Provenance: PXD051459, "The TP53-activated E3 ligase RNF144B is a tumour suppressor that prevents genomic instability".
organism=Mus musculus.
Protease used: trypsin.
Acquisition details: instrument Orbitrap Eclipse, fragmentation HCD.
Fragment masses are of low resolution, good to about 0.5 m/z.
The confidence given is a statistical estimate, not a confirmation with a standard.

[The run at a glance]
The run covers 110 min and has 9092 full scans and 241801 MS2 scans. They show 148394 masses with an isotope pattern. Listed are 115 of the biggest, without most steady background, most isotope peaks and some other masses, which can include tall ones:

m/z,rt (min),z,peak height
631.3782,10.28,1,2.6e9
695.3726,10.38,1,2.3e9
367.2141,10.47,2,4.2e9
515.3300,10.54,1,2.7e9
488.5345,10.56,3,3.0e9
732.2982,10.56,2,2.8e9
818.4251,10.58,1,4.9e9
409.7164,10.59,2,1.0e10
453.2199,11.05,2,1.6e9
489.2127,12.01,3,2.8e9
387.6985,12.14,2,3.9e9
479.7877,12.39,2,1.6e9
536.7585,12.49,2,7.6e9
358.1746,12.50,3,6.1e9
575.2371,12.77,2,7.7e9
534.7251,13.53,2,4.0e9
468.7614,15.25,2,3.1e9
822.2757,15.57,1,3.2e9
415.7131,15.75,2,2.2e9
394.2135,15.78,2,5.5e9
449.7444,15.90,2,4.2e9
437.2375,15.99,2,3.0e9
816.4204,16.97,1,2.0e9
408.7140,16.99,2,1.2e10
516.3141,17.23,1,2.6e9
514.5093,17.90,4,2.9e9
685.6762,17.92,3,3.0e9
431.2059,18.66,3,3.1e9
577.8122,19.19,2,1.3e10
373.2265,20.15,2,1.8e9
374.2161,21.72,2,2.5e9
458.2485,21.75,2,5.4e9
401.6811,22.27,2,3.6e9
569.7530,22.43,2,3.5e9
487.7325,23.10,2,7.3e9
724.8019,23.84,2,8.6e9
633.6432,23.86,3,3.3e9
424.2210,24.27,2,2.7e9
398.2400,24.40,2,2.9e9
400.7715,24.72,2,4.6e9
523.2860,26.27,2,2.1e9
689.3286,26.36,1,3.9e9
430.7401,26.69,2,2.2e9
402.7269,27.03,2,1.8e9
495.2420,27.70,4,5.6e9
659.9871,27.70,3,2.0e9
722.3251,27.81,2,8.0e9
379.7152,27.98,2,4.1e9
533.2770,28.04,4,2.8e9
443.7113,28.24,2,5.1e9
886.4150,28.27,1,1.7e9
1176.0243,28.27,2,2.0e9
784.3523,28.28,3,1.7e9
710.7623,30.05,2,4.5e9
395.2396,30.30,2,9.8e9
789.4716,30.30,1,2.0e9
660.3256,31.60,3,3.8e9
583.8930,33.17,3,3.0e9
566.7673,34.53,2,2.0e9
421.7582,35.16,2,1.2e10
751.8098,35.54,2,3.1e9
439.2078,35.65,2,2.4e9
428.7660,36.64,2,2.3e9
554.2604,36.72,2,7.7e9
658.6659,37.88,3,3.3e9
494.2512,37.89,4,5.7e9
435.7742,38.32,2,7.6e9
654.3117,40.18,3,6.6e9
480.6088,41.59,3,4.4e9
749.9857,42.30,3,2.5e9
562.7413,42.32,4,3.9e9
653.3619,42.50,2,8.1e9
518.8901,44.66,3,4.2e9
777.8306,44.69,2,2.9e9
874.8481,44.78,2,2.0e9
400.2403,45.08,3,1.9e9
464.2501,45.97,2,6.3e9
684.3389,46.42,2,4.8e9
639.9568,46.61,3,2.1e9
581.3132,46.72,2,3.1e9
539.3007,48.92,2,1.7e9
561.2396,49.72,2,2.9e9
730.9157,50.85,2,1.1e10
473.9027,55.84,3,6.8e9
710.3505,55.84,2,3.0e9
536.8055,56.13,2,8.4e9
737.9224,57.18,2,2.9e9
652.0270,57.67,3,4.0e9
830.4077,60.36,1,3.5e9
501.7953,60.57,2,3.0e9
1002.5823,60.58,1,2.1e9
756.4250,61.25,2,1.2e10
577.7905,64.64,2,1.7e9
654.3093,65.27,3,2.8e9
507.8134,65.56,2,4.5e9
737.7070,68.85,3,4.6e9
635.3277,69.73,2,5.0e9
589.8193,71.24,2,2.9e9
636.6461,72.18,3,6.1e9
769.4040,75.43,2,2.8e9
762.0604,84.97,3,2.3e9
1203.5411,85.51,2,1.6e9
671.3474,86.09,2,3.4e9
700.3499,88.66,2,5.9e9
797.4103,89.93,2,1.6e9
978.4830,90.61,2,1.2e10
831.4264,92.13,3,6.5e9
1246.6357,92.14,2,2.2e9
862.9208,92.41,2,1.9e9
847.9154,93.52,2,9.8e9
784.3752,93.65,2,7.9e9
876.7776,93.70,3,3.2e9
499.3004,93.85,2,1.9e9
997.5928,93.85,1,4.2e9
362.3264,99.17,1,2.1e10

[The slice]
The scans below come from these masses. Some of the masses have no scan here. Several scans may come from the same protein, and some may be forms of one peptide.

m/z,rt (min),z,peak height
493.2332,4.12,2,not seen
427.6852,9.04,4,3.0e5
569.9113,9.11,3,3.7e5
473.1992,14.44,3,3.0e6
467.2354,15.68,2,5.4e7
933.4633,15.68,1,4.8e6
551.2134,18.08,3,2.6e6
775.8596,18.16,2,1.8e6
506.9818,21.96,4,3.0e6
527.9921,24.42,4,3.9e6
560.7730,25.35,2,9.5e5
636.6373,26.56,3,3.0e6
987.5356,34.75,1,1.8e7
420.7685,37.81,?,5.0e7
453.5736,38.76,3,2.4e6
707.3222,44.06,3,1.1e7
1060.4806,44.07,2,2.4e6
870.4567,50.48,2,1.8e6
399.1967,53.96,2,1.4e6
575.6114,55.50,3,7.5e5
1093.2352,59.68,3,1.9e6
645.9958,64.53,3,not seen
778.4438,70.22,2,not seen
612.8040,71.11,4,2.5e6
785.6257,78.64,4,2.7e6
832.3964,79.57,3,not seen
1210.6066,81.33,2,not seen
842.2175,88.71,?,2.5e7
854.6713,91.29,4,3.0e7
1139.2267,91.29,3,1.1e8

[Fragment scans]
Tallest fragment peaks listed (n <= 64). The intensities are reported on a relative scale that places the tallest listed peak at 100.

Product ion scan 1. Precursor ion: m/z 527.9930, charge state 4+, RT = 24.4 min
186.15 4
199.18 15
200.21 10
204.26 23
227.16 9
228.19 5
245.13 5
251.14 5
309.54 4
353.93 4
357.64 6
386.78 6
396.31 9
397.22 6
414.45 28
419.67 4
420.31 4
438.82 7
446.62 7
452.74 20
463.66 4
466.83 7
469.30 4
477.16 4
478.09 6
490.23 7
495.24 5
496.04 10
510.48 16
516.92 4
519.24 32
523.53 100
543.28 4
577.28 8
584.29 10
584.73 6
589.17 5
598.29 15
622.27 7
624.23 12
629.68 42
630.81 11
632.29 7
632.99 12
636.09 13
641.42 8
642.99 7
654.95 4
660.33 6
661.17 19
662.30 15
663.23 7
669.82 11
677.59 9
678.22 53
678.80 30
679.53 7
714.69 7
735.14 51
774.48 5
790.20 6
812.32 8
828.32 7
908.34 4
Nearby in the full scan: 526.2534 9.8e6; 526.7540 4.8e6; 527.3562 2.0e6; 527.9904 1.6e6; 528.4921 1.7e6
Best candidate: EDLHEEVGKEDLHEEDGK at M+1
Certainty: very strong
From: High mobility group nucleosome-binding domain-containing protein 5 (Hmgn5, Q9JL35)
Fragment matches:
- 186.15: y2-H2O+
- 204.26: y2+
- 227.16: b2-H2O+
- 245.13: b2+
- 414.45: y7++
- 452.74: y12+++
- 495.24: b4+
- 510.48: b9-H2O++
- 519.24: b9++
- 523.53: prec-H2O++++
- 577.28: y5+
- 624.23: b5+
- 641.42: b11++
- 678.22: y12++

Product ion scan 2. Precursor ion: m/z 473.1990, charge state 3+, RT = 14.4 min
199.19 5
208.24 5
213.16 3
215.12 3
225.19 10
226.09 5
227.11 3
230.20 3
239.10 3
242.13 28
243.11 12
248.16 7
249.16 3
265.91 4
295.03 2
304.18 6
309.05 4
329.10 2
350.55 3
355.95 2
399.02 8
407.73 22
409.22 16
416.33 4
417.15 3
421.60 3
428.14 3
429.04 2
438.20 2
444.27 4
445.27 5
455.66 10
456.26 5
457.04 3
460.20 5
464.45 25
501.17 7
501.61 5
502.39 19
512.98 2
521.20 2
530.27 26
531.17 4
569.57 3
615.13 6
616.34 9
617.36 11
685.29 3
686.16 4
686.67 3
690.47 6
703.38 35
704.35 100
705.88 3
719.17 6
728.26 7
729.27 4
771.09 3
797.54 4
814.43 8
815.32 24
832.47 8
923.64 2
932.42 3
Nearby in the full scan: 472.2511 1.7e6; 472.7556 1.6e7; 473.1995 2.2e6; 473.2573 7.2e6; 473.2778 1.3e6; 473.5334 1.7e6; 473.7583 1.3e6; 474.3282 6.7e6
Best candidate: SC(cam)THELC(cam)PEER
Certainty: weak
From: Nck-associated protein 1 (Nckap1, P28660), if the peptide is right
Fragment matches:
- 248.16: b2+
- 304.18: y2+
- 530.27: y4+
- 531.17: y4+ M+1
- 615.13: b5+
- 728.26: b6+
- 729.27: b6+ M+1
- 932.42: y7+

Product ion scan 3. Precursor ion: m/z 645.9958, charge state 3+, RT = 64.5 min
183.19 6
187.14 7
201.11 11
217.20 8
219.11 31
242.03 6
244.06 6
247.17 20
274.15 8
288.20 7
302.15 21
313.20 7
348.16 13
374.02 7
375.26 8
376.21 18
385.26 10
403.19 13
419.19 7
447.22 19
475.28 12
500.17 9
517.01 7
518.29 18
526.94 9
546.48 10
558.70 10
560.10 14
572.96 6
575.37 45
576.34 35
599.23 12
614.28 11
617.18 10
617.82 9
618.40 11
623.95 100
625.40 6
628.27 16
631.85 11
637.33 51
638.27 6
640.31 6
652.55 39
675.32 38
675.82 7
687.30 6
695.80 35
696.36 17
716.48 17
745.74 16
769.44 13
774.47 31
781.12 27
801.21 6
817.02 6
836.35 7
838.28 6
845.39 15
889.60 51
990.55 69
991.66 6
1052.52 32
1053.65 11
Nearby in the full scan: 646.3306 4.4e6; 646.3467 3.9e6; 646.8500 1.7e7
Best candidate: VFEAVSGPPPADLC(cam)HALR
Certainty: very strong
From: Elongation factor 1-beta (Eef1b, O70251)
Fragment matches:
- 219.11: a2+
- 247.17: b2+
- 288.20: y2+
- 348.16: a3+
- 376.21: b3+
- 385.26: y6++
- 419.19: a4+
- 447.22: b4+
- 526.94: y9++ or b11++
- 575.37: y10++
- 623.95: y11++
- 631.85: b13-H2O++
- 652.55: y12++
- 695.80: y13++
- 745.74: y14++
- 769.44: y6+
- 781.12: y15++
- 845.39: y16++
- 1052.52: y9+ or b11+

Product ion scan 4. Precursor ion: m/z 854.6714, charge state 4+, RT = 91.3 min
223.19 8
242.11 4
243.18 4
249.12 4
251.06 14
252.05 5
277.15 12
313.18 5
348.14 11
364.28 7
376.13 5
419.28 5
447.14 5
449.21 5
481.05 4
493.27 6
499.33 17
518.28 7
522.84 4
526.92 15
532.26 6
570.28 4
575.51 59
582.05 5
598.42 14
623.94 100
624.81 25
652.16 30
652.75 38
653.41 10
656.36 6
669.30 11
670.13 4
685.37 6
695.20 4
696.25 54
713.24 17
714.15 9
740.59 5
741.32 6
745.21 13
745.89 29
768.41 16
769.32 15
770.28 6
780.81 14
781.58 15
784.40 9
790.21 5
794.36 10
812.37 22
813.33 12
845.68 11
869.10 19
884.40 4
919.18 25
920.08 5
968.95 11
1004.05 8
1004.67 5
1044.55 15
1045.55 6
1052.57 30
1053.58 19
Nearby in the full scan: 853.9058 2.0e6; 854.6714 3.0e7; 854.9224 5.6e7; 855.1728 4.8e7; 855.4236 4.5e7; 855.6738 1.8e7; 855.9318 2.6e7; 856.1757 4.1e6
Compared with scan 3, the neutral mass is about 1479.69 Da heavier. The peaks in common include that scan's y10++, y11++, y12++, y15++ and y16++.
Best candidate: SYIEGYVPSQADVAVFEAVSGPPPADLC(cam)HALR
Certainty: very strong
From: Elongation factor 1-beta (Eef1b, O70251)
Fragment matches:
- 251.06: b2+
- 364.28: b3+
- 493.27: b4+
- 526.92: y9++
- 532.26: b5-H2O+
- 575.51: y10++
- 598.42: b11++
- 623.94: y11++
- 652.75: y12++
- 656.36: y5+
- 695.20: b6-H2O+
- 713.24: b6+
- 714.15: b6+ M+1
- 780.81: y15++
- 784.40: a7+
- 794.36: b7-H2O+
- 812.37: b7+
- 813.33: b7+ M+1
- 845.68: y16++
- 869.10: y25+++
- 884.40: y7+
- 919.18: y17++
- 968.95: y18++
- 1004.05: y19++
- 1044.55: y20-H2O++
- 1052.57: y9+

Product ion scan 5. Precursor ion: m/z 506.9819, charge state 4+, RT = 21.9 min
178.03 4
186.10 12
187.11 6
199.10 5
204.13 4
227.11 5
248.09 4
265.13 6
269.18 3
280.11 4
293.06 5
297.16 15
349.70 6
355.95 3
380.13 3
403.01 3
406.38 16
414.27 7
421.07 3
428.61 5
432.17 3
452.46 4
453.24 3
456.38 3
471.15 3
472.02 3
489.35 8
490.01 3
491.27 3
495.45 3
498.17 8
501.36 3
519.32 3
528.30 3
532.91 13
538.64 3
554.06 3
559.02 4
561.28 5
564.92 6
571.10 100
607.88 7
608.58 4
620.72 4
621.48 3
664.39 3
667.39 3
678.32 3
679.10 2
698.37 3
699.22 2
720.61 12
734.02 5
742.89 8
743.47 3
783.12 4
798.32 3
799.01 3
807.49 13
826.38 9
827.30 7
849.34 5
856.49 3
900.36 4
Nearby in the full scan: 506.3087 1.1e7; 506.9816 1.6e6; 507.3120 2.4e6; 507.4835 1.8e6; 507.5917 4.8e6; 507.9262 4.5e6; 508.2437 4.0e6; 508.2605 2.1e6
Best candidate: EGQPEEDGKEDLHEEVGK
Certainty: very strong
From: High mobility group nucleosome-binding domain-containing protein 5 (Hmgn5, Q9JL35)
Fragment matches:
- 186.10: y2-H2O+
- 204.13: y2+
- 297.16: b3-H2O+
- 406.38: y7++
- 432.17: y4+
- 532.91: y14-H2O+++ or y14-NH3+++
- 561.28: y5+
- 571.10: y15+++
- 698.37: y6+
- 807.49: y14++

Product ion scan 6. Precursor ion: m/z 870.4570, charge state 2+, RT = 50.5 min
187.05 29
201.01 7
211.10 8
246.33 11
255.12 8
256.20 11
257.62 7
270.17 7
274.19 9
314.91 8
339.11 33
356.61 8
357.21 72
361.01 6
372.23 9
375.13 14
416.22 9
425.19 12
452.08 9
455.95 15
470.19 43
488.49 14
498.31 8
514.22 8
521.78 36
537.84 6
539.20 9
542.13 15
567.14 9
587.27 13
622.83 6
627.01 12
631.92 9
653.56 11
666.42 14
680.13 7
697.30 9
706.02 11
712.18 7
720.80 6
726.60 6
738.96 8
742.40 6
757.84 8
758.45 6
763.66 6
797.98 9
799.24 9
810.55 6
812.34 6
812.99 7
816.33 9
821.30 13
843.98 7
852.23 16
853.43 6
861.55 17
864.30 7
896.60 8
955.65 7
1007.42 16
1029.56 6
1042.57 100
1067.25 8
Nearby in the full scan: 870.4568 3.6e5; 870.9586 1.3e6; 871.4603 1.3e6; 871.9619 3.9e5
Best candidate: DASTIPIPETKPEDVK
Certainty: very strong
From: High mobility group nucleosome-binding domain-containing protein 5 (Hmgn5, Q9JL35)
Fragment matches:
- 187.05: b2+
- 246.33: y2+
- 256.20: b3-H2O+
- 274.19: b3+
- 357.21: b4-H2O+
- 375.13: b4+
- 470.19: b5-H2O+
- 488.49: b5+
- 521.78: y9++
- 567.14: b6-H2O+
- 587.27: y5+
- 627.01: y11++
- 812.99: y15++
- 816.33: y7+
- 861.55: prec-H2O++
- 896.60: a9+
- 1007.42: b10-H2O+
- 1042.57: y9+

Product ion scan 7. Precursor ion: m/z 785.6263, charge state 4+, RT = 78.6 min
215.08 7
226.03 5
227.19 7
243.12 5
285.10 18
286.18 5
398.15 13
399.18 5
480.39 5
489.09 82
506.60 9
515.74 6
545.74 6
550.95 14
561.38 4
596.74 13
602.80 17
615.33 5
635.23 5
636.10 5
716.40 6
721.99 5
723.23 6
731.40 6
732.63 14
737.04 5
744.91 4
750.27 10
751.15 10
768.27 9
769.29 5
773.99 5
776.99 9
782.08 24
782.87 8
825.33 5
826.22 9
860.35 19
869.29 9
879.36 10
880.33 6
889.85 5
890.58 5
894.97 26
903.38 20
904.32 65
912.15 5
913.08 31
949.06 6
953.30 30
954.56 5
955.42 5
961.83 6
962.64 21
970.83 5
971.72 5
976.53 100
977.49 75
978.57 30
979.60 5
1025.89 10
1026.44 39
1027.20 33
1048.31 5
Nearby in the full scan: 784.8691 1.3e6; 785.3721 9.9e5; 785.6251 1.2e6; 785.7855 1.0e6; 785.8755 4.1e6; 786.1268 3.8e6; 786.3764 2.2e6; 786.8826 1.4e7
Best candidate: FHIYN(deam)GTRPC(cam)ESVSSSVQLPEDELFAR
Certainty: strong
From: Ubiquitin carboxyl-terminal hydrolase 9X (Usp9x, P70398)
Fragment matches:
- 285.10: b2+
- 398.15: b3+
- 399.18: b3+ M+1
- 561.38: b4+
- 635.23: y5+
- 750.27: y6+
- 782.08: b13++
- 825.33: b14++
- 869.29: b15++
- 879.36: y7+
- 880.33: y7+ M+1
- 903.38: b16-H2O++
- 961.83: b17++
- 976.53: y8+
- 977.49: y8+ M+1
- 1026.44: b18++

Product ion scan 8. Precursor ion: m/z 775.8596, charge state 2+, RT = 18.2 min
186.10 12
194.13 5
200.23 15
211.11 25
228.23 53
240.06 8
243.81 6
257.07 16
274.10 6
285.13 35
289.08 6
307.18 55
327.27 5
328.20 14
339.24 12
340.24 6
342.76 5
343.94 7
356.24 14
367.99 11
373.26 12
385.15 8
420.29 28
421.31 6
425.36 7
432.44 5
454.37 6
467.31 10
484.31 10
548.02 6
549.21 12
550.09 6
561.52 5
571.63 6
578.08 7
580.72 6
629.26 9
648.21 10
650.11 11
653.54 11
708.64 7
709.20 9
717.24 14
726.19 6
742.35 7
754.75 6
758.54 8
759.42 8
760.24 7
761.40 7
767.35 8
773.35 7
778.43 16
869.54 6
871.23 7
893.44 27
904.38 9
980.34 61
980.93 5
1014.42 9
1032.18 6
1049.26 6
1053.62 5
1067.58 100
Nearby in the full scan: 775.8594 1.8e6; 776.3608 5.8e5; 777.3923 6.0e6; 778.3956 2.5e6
Best candidate: VQGAQSSDQTEIC(cam)K
Certainty: very strong
From: Thyroid hormone receptor interactor 11 (Trip11, B2RY51)
Fragment matches:
- 200.23: a2+
- 211.11: b2-NH3+
- 228.23: b2+
- 257.07: a3+
- 285.13: b3+
- 289.08: y2-H2O+
- 307.18: y2+
- 328.20: a4+
- 339.24: b4-NH3+
- 356.24: b4+
- 420.29: y3+
- 421.31: y3+ M+1
- 467.31: b5-NH3+
- 484.31: b5+
- 549.21: y4+
- 653.54: y12-H2O++
- 773.35: b8+
- 778.43: y6+
- 893.44: y7+
- 980.34: y8+
- 1067.58: y9+

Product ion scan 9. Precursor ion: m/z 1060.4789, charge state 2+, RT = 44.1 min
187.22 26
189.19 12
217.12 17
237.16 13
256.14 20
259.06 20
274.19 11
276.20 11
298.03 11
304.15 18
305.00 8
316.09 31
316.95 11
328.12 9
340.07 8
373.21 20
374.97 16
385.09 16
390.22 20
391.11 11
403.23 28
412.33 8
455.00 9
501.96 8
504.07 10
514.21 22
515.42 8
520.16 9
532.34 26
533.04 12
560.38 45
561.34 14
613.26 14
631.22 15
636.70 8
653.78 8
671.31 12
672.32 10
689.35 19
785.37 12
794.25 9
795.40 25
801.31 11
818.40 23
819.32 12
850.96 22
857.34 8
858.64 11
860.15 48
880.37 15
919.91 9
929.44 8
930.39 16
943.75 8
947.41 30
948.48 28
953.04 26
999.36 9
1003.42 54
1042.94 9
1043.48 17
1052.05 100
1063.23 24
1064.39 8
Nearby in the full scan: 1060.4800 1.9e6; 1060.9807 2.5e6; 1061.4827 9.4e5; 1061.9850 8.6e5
Best candidate: DTGEEVEDGKIEEEGLNEK
Certainty: very strong
From: High mobility group nucleosome-binding domain-containing protein 5 (Hmgn5, Q9JL35)
Fragment matches:
- 189.19: a2+
- 217.12: b2+
- 256.14: b3-H2O+
- 274.19: b3+
- 276.20: y2+
- 373.21: y3-NH3+
- 385.09: b4-H2O+
- 390.22: y3+
- 403.23: b4+
- 514.21: b5-H2O+
- 532.34: b5+
- 560.38: y5+
- 561.34: y5+ M+1
- 613.26: b6-H2O+
- 631.22: b6+
- 689.35: y6+
- 818.40: y7+
- 819.32: y7+ M+1
- 857.34: b8-H2O+
- 929.44: y8-H2O+
- 930.39: y8-NH3+
- 943.75: y17-H2O++
- 947.41: y8+
- 1003.42: y18++
- 1043.48: b10-NH3+ or y9-NH3+

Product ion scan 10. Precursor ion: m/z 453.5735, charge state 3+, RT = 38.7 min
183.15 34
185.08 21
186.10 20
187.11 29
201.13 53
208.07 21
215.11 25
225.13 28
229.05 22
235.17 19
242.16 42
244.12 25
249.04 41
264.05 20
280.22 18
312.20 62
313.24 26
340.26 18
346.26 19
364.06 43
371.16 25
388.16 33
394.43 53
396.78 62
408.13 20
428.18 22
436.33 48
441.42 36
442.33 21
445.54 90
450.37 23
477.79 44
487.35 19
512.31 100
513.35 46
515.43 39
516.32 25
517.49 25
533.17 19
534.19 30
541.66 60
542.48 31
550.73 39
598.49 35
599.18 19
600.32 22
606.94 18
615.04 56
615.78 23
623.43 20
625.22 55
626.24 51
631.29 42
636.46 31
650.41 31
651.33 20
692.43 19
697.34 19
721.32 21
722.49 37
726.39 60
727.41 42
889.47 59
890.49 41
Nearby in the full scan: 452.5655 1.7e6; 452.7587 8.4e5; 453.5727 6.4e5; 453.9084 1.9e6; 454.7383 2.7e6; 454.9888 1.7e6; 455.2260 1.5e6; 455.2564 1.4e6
Best candidate: LQEVYTLAEHR
Certainty: very strong
From: Importin-8 (Ipo8, Q7TMY7)
Fragment matches:
- 225.13: b2-NH3+
- 242.16: b2+
- 312.20: y2+
- 364.06: y6++
- 371.16: b3+
- 445.54: y7++
- 512.31: y4+
- 513.35: y4+ M+1
- 515.43: b9-H2O++
- 623.43: y10++
- 625.22: y5+
- 726.39: y6+
- 889.47: y7+
- 890.49: y7+ M+1

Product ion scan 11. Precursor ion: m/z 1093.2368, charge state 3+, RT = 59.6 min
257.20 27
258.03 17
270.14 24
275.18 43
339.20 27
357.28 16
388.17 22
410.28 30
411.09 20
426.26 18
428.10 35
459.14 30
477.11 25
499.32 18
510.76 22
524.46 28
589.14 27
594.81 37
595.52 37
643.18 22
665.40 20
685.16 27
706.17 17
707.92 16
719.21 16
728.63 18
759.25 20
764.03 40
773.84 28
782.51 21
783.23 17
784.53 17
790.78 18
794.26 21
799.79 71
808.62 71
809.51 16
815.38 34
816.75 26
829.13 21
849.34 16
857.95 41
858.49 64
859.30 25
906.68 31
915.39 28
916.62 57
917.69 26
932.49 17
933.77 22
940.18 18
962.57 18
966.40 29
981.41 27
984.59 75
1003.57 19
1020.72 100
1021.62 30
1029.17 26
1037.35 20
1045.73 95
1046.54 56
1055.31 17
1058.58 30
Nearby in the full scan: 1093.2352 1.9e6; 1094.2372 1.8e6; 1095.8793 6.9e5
Best candidate: KKPTPIQLNPAPDGSAVN(deam)GTSSAETNLEALQK
Certainty: moderate
Other candidates: KKPTPIQLNPAPDGSAVNGTSSAETN(deam)LEALQK (very weak)
From: Dual specificity mitogen-activated protein kinase kinase 1 (Map2k1, P31938), if the peptide is right
Fragment matches (best match):
- 257.20: b2+ or y2-H2O+
- 275.18: y2+
- 388.17: y3+
- 459.14: y4+ or y8++
- 594.81: b11++
- 665.40: b6+
- 808.62: b16++
- 815.38: y7+
- 857.95: b17++
- 906.68: b8+
- 916.62: y8+
- 917.69: y8+ M+1
- 1020.72: b9+
- 1021.62: b9+ M+1
- 1045.73: y9+ or y21++

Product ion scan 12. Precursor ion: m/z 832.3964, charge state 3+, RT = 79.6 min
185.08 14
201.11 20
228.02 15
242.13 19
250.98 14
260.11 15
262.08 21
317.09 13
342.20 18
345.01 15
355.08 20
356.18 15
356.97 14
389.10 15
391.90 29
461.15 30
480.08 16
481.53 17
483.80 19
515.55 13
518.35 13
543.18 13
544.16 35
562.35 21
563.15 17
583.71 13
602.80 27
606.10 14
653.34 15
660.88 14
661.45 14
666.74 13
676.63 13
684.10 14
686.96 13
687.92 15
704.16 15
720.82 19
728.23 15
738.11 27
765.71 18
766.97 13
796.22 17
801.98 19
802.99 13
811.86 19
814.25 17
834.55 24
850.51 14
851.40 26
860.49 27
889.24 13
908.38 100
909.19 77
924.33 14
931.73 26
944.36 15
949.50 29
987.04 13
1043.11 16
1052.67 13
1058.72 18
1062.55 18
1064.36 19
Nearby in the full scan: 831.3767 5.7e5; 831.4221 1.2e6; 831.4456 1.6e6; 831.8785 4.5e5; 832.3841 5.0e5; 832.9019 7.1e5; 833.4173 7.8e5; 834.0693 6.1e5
Best candidate: no peptide assigned

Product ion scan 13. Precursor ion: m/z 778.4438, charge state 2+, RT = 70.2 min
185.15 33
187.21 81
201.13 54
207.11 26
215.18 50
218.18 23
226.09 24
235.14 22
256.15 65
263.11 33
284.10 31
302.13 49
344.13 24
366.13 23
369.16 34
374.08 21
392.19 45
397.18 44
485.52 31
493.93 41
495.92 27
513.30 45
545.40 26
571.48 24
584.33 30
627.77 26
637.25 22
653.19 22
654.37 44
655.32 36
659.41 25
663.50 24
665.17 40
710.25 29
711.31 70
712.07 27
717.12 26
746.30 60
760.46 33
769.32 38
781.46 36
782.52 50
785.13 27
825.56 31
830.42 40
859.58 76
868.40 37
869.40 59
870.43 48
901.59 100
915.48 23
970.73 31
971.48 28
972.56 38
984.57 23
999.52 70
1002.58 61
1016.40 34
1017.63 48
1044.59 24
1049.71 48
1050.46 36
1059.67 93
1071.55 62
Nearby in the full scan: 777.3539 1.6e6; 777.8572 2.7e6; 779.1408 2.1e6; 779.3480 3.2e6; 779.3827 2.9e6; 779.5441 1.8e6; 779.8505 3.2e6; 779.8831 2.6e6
Best candidate: ALALQSLISNQAQAK
Certainty: very strong
From: Importin-8 (Ipo8, Q7TMY7)
Fragment matches:
- 185.15: b2+
- 218.18: y2+
- 256.15: b3+
- 369.16: b4+
- 374.08: y7++
- 545.40: y5+
- 584.33: b6+
- 659.41: y6+
- 746.30: y7+
- 769.32: prec-H2O++
- 859.58: y8+
- 972.56: y9+
- 1059.67: y10+

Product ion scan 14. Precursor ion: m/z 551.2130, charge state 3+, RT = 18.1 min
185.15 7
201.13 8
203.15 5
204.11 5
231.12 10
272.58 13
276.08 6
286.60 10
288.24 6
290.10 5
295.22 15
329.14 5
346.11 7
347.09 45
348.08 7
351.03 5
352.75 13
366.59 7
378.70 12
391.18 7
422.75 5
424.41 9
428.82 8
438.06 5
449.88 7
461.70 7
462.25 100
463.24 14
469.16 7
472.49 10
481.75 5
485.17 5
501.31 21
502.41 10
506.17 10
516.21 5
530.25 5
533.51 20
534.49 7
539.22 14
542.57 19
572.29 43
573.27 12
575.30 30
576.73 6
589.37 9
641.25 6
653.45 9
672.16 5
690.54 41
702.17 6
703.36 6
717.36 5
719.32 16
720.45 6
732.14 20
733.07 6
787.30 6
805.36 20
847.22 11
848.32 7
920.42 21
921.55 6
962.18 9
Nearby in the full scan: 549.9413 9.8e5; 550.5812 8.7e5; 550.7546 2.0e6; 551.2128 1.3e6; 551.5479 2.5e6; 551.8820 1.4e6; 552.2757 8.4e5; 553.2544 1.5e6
Best candidate: DGRGDAC(cam)DDDIDGDR
Certainty: very strong
From: Cartilage oligomeric matrix protein (Comp, Q9R0G6)
Fragment matches:
- 286.60: b6++
- 288.24: y5++
- 290.10: y2+
- 347.09: y3+
- 366.59: b7++
- 424.41: b8++
- 462.25: y4+
- 463.24: y4+ M+1
- 481.75: b9++
- 501.31: b5+
- 530.25: b10-H2O++
- 539.22: b10++
- 572.29: b6+
- 573.27: b6+ M+1
- 575.30: y5+
- 653.45: b12++ or y12-H2O++
- 690.54: y6+
- 805.36: y7+
- 847.22: b8+
- 848.32: b8+ M+1
- 920.42: y8+
- 921.55: y8+ M+1

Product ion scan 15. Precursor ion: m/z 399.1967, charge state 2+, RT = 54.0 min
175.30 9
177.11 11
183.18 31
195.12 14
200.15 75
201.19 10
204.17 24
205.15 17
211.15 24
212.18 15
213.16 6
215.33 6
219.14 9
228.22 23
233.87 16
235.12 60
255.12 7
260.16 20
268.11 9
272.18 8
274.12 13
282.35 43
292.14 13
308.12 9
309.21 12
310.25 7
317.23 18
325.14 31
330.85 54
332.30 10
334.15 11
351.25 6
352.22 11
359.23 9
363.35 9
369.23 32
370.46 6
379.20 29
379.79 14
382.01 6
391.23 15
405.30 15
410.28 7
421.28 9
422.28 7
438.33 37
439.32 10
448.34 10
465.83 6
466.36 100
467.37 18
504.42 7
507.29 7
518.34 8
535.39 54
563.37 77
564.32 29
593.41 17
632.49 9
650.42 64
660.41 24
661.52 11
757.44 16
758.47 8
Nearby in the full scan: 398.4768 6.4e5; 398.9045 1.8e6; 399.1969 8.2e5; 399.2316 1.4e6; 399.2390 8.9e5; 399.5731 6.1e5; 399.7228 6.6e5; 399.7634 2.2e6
Best candidate: unassigned

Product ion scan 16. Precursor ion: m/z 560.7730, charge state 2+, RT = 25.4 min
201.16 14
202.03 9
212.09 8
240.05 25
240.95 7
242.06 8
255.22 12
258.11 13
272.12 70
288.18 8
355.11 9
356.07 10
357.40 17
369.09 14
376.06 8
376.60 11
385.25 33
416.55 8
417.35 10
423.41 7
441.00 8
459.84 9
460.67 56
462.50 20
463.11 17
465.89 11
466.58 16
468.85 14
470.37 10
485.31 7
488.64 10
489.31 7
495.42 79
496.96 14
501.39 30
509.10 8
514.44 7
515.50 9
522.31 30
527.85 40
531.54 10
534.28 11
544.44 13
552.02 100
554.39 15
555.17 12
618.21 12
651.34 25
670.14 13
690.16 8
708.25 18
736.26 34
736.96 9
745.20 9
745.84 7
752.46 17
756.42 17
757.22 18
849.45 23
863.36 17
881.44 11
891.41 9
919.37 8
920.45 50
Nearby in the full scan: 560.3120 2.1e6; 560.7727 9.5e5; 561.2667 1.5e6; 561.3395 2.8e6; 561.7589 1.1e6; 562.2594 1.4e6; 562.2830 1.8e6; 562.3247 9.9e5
Best candidate: (pyro)-QQETEHLPR
Certainty: very strong
From: Protein CIP2A (Cip2a, Q8BWY9)
Fragment matches:
- 212.09: a2+
- 240.05: b2+
- 272.12: y2+
- 369.09: b3+
- 385.25: y3+
- 522.31: y4+
- 552.02: prec-H2O++
- 651.34: y5+
- 736.26: b6+
- 752.46: y6+
- 849.45: b7+
- 881.44: y7+

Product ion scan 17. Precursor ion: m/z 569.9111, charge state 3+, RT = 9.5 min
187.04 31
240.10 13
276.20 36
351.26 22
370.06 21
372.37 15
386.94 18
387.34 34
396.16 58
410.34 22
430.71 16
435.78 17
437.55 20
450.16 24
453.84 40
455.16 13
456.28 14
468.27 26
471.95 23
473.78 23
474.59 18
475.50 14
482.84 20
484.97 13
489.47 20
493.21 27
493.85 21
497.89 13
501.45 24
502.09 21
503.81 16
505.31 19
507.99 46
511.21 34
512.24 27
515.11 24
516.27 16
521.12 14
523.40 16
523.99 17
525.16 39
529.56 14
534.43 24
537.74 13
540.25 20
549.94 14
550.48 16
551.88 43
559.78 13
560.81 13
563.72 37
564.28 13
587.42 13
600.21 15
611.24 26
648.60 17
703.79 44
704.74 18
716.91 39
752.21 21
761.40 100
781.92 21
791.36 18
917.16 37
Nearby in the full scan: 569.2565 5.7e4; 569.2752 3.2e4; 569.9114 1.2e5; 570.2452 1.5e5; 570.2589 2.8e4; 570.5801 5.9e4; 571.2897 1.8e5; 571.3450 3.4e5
Best candidate: GEDGKEEGDEKEEEK
Certainty: very strong
From: High mobility group nucleosome-binding domain-containing protein 5 (Hmgn5, Q9JL35)
Fragment matches:
- 187.04: b2+
- 276.20: y2+
- 396.16: y6++
- 453.84: y7++
- 507.99: y13+++
- 523.99: b10++
- 534.43: y4+
- 611.24: y10++
- 703.79: y12++
- 716.91: b13++
- 761.40: y13++
- 791.36: y6+
- 917.16: b9+

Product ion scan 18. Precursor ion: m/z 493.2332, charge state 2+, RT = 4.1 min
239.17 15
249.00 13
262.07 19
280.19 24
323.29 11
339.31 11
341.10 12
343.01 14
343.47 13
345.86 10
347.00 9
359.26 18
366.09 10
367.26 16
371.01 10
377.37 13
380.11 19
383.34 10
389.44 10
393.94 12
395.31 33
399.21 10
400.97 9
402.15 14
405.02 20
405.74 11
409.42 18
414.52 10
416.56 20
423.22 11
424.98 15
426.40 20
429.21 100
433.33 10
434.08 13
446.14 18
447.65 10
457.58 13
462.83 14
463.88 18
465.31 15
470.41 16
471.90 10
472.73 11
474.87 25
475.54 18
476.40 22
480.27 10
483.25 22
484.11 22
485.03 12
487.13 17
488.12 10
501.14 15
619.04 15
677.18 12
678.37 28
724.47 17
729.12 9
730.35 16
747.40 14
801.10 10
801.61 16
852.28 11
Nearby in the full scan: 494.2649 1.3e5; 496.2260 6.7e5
Best candidate: THQLEDDK
Certainty: strong
From: Thyroid hormone receptor interactor 11 (Trip11, B2RY51)
Fragment matches:
- 239.17: b2+
- 262.07: y2+
- 339.31: a3+
- 367.26: b3+
- 480.27: b4+
- 724.47: b6+
- 747.40: y6+

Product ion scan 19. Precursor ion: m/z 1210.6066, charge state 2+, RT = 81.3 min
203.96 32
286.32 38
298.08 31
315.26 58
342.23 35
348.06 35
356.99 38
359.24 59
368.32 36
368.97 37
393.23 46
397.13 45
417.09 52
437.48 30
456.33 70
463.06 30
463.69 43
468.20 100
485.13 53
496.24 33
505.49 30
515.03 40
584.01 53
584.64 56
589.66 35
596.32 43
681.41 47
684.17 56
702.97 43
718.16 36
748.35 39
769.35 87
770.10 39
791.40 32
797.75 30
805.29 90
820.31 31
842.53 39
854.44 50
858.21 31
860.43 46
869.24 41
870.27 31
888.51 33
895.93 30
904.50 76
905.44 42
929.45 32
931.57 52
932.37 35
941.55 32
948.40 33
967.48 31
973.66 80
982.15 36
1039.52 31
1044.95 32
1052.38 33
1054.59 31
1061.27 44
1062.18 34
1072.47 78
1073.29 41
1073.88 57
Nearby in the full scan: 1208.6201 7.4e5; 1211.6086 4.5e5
Against scan 3, this peptide measures about 484.23 Da heavier. Recurring here: that scan's y6+. Moved by the same mass: that scan's b3+ to 860.43 (b8+ here), b4+ to 931.57 (b9+ here).
Best candidate: QADVAVFEAVSGPPPADLC(cam)HALR
Certainty: moderate
From: Elongation factor 1-beta (Eef1b, O70251), if the peptide is right
Fragment matches:
- 315.26: b3+
- 359.24: y3+
- 485.13: b5+
- 496.24: y4+
- 769.35: y6+
- 860.43: b8+
- 931.57: b9+
- 1052.38: y9+

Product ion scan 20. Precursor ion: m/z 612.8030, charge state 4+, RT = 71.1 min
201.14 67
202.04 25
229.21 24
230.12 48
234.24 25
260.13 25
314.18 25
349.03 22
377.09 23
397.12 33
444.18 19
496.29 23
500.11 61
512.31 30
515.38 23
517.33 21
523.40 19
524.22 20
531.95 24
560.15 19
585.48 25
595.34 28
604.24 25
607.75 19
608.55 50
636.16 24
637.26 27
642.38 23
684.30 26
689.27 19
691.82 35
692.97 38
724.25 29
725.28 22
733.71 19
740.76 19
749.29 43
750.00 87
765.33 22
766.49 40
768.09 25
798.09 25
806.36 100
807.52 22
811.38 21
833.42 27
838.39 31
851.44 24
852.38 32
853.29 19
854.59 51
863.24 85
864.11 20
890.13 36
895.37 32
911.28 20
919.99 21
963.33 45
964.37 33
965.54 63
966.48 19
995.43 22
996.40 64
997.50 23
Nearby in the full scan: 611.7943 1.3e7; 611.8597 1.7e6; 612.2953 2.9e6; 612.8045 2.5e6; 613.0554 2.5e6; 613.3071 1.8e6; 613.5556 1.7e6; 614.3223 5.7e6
Best candidate: FNNFSLNLNTN(deam)HGHILVDYSK
Certainty: weak
From: Glucose-6-phosphate isomerase (Gpi, P06745), if the peptide is right
Fragment matches:
- 234.24: y2+ or a2+
- 397.12: y3+
- 512.31: y4+
- 608.55: prec-H2O++++
- 642.38: y11++
- 691.82: y18+++
- 692.97: y12++
- 724.25: y6+
- 750.00: y13++
- 806.36: y14++ or b14++
- 863.24: y15++ or b15++
- 963.33: y17++

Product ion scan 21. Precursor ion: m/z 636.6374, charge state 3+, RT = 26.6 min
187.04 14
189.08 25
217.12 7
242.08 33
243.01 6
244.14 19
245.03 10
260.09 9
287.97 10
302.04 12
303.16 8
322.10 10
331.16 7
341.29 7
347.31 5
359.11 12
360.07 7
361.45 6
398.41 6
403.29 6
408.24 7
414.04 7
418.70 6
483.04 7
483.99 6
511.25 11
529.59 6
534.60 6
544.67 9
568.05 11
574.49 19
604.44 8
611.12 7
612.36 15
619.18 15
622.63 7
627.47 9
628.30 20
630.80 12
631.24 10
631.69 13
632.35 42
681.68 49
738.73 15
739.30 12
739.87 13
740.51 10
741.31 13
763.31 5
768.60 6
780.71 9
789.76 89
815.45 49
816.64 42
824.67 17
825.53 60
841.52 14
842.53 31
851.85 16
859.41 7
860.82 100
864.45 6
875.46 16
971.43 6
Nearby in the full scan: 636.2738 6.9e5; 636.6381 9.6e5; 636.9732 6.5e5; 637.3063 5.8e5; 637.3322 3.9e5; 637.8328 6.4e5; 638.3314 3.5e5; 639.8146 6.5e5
Best candidate: STAATDVN(deam)GFKPSGSENPK
Certainty: moderate
Other candidates: STAATDVNGFKPSGSEN(deam)PK (very weak)
From: OTU domain-containing protein 4 (Otud4, B2RRE7)
Fragment matches (best match):
- 189.08: b2+
- 242.08: b3-H2O+
- 244.14: y2+
- 260.09: b3+
- 287.97: y5++
- 331.16: b4+
- 341.29: y3-NH3+
- 408.24: y8++
- 574.49: y11++ or y5+
- 628.30: b7-H2O+
- 631.24: y6+
- 681.68: y13++
- 738.73: y14++
- 789.76: y15++
- 815.45: y8+
- 860.82: y17++

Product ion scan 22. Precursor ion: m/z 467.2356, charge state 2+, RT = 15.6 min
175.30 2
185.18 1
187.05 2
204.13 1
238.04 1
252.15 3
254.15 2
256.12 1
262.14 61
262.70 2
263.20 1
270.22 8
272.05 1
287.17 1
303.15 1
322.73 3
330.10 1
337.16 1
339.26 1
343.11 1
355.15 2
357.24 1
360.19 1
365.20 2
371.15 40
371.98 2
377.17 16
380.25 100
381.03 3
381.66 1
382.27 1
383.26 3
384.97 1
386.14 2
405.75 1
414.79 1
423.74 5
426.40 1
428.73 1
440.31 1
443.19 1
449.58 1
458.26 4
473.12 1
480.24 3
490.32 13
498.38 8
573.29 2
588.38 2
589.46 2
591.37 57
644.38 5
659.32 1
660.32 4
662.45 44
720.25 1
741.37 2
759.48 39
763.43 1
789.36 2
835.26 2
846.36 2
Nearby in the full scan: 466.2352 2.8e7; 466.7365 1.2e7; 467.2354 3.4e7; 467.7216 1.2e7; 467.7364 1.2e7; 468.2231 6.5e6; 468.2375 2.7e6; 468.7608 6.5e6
Best candidate: SSSVDSVPR
Certainty: strong
Other candidates: SVSDSSVPR (very weak)
From: Enhancer of polycomb homolog 1 (Epc1, Q8C9X6)
Fragment matches (best match):
- 262.14: b3+
- 371.15: y3+
- 371.98: y3+ M+1
- 380.25: y7++
- 423.74: y8++
- 644.38: b7-H2O+
- 662.45: b7+
- 759.48: y7+
- 846.36: y8+

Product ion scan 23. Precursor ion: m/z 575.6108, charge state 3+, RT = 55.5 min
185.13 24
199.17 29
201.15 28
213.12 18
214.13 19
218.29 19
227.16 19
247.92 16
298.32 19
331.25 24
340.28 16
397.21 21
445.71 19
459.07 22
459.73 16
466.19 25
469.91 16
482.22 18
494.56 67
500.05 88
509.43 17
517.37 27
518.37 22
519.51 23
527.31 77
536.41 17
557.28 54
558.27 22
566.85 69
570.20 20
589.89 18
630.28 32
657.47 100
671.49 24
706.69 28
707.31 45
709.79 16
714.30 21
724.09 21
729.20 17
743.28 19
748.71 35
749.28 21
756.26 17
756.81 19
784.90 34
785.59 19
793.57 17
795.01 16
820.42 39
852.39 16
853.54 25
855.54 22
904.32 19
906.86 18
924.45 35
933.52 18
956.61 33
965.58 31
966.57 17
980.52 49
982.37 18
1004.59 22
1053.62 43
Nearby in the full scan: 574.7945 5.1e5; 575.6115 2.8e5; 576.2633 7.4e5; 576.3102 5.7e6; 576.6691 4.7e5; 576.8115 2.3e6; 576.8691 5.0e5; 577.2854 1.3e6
Best candidate: GVGVALDDPYEN(deam)YRR
Certainty: strong
From: Calcium homeostasis endoplasmic reticulum protein (Cherp, Q8CGZ0)
Fragment matches:
- 214.13: b3+
- 247.92: y3++
- 331.25: y2+
- 494.56: b10++ or y3+
- 500.05: y7++
- 557.28: y8++
- 671.49: y10++
- 707.31: y11++
- 756.81: y12++
- 784.90: y13++

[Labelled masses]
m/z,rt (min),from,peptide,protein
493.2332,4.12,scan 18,THQLEDDK,Trip11
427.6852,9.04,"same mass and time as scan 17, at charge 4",GEDGKEEGDEKEEEK,Hmgn5
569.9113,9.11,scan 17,GEDGKEEGDEKEEEK,Hmgn5
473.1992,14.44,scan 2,SC(cam)THELC(cam)PEER (uncertain),"Nckap1, if the peptide is right"
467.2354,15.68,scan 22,SSSVDSVPR,Epc1
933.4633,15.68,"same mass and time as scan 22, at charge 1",SSSVDSVPR,Epc1
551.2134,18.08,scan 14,DGRGDAC(cam)DDDIDGDR,Comp
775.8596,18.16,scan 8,VQGAQSSDQTEIC(cam)K,Trip11
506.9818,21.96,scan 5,EGQPEEDGKEDLHEEVGK,Hmgn5
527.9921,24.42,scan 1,EDLHEEVGKEDLHEEDGK at M+1,Hmgn5
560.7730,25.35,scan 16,(pyro)-QQETEHLPR,Cip2a
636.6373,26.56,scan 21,STAATDVN(deam)GFKPSGSENPK (site uncertain),Otud4
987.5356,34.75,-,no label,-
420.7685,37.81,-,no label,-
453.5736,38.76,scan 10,LQEVYTLAEHR,Ipo8
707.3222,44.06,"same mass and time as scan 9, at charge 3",DTGEEVEDGKIEEEGLNEK,Hmgn5
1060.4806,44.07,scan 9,DTGEEVEDGKIEEEGLNEK,Hmgn5
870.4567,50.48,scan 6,DASTIPIPETKPEDVK,Hmgn5
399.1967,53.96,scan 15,no label,-
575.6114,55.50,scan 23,GVGVALDDPYEN(deam)YRR,Cherp
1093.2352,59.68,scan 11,KKPTPIQLNPAPDGSAVN(deam)GTSSAETNLEALQK (uncertain),"Map2k1, if the peptide is right"
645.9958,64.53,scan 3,VFEAVSGPPPADLC(cam)HALR,Eef1b
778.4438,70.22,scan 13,ALALQSLISNQAQAK,Ipo8
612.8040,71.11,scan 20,FNNFSLNLNTN(deam)HGHILVDYSK (only a guess),"Gpi, if the peptide is right"
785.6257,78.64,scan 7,FHIYN(deam)GTRPC(cam)ESVSSSVQLPEDELFAR,Usp9x
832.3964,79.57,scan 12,no label,-
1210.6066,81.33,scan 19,QADVAVFEAVSGPPPADLC(cam)HALR (uncertain),"Eef1b, if the peptide is right"
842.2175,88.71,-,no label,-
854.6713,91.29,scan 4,SYIEGYVPSQADVAVFEAVSGPPPADLC(cam)HALR,Eef1b
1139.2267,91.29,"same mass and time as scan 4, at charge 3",SYIEGYVPSQADVAVFEAVSGPPPADLC(cam)HALR,Eef1b

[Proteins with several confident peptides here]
- Scans 1, 5, 6, 9 and 17: 5 peptides of High mobility group nucleosome-binding domain-containing protein 5 (Hmgn5, Q9JL35). These scans cover residues 54-69, 143-161, 185-199 and 237-263 of its 406 residues.
- Scans 3 and 4: 2 peptides of Elongation factor 1-beta (Eef1b, O70251). These scans cover residues 23-54 of its 225 residues. Scan 19 may belong here too.
- Scans 8 and 18: 2 peptides of Thyroid hormone receptor interactor 11 (Trip11, B2RY51). These scans cover residues 200-213 and 543-550 of its 1976 residues.
- Scans 10 and 13: 2 peptides of Importin-8 (Ipo8, Q7TMY7). These scans cover residues 519-533 and 990-1000 of its 1010 residues.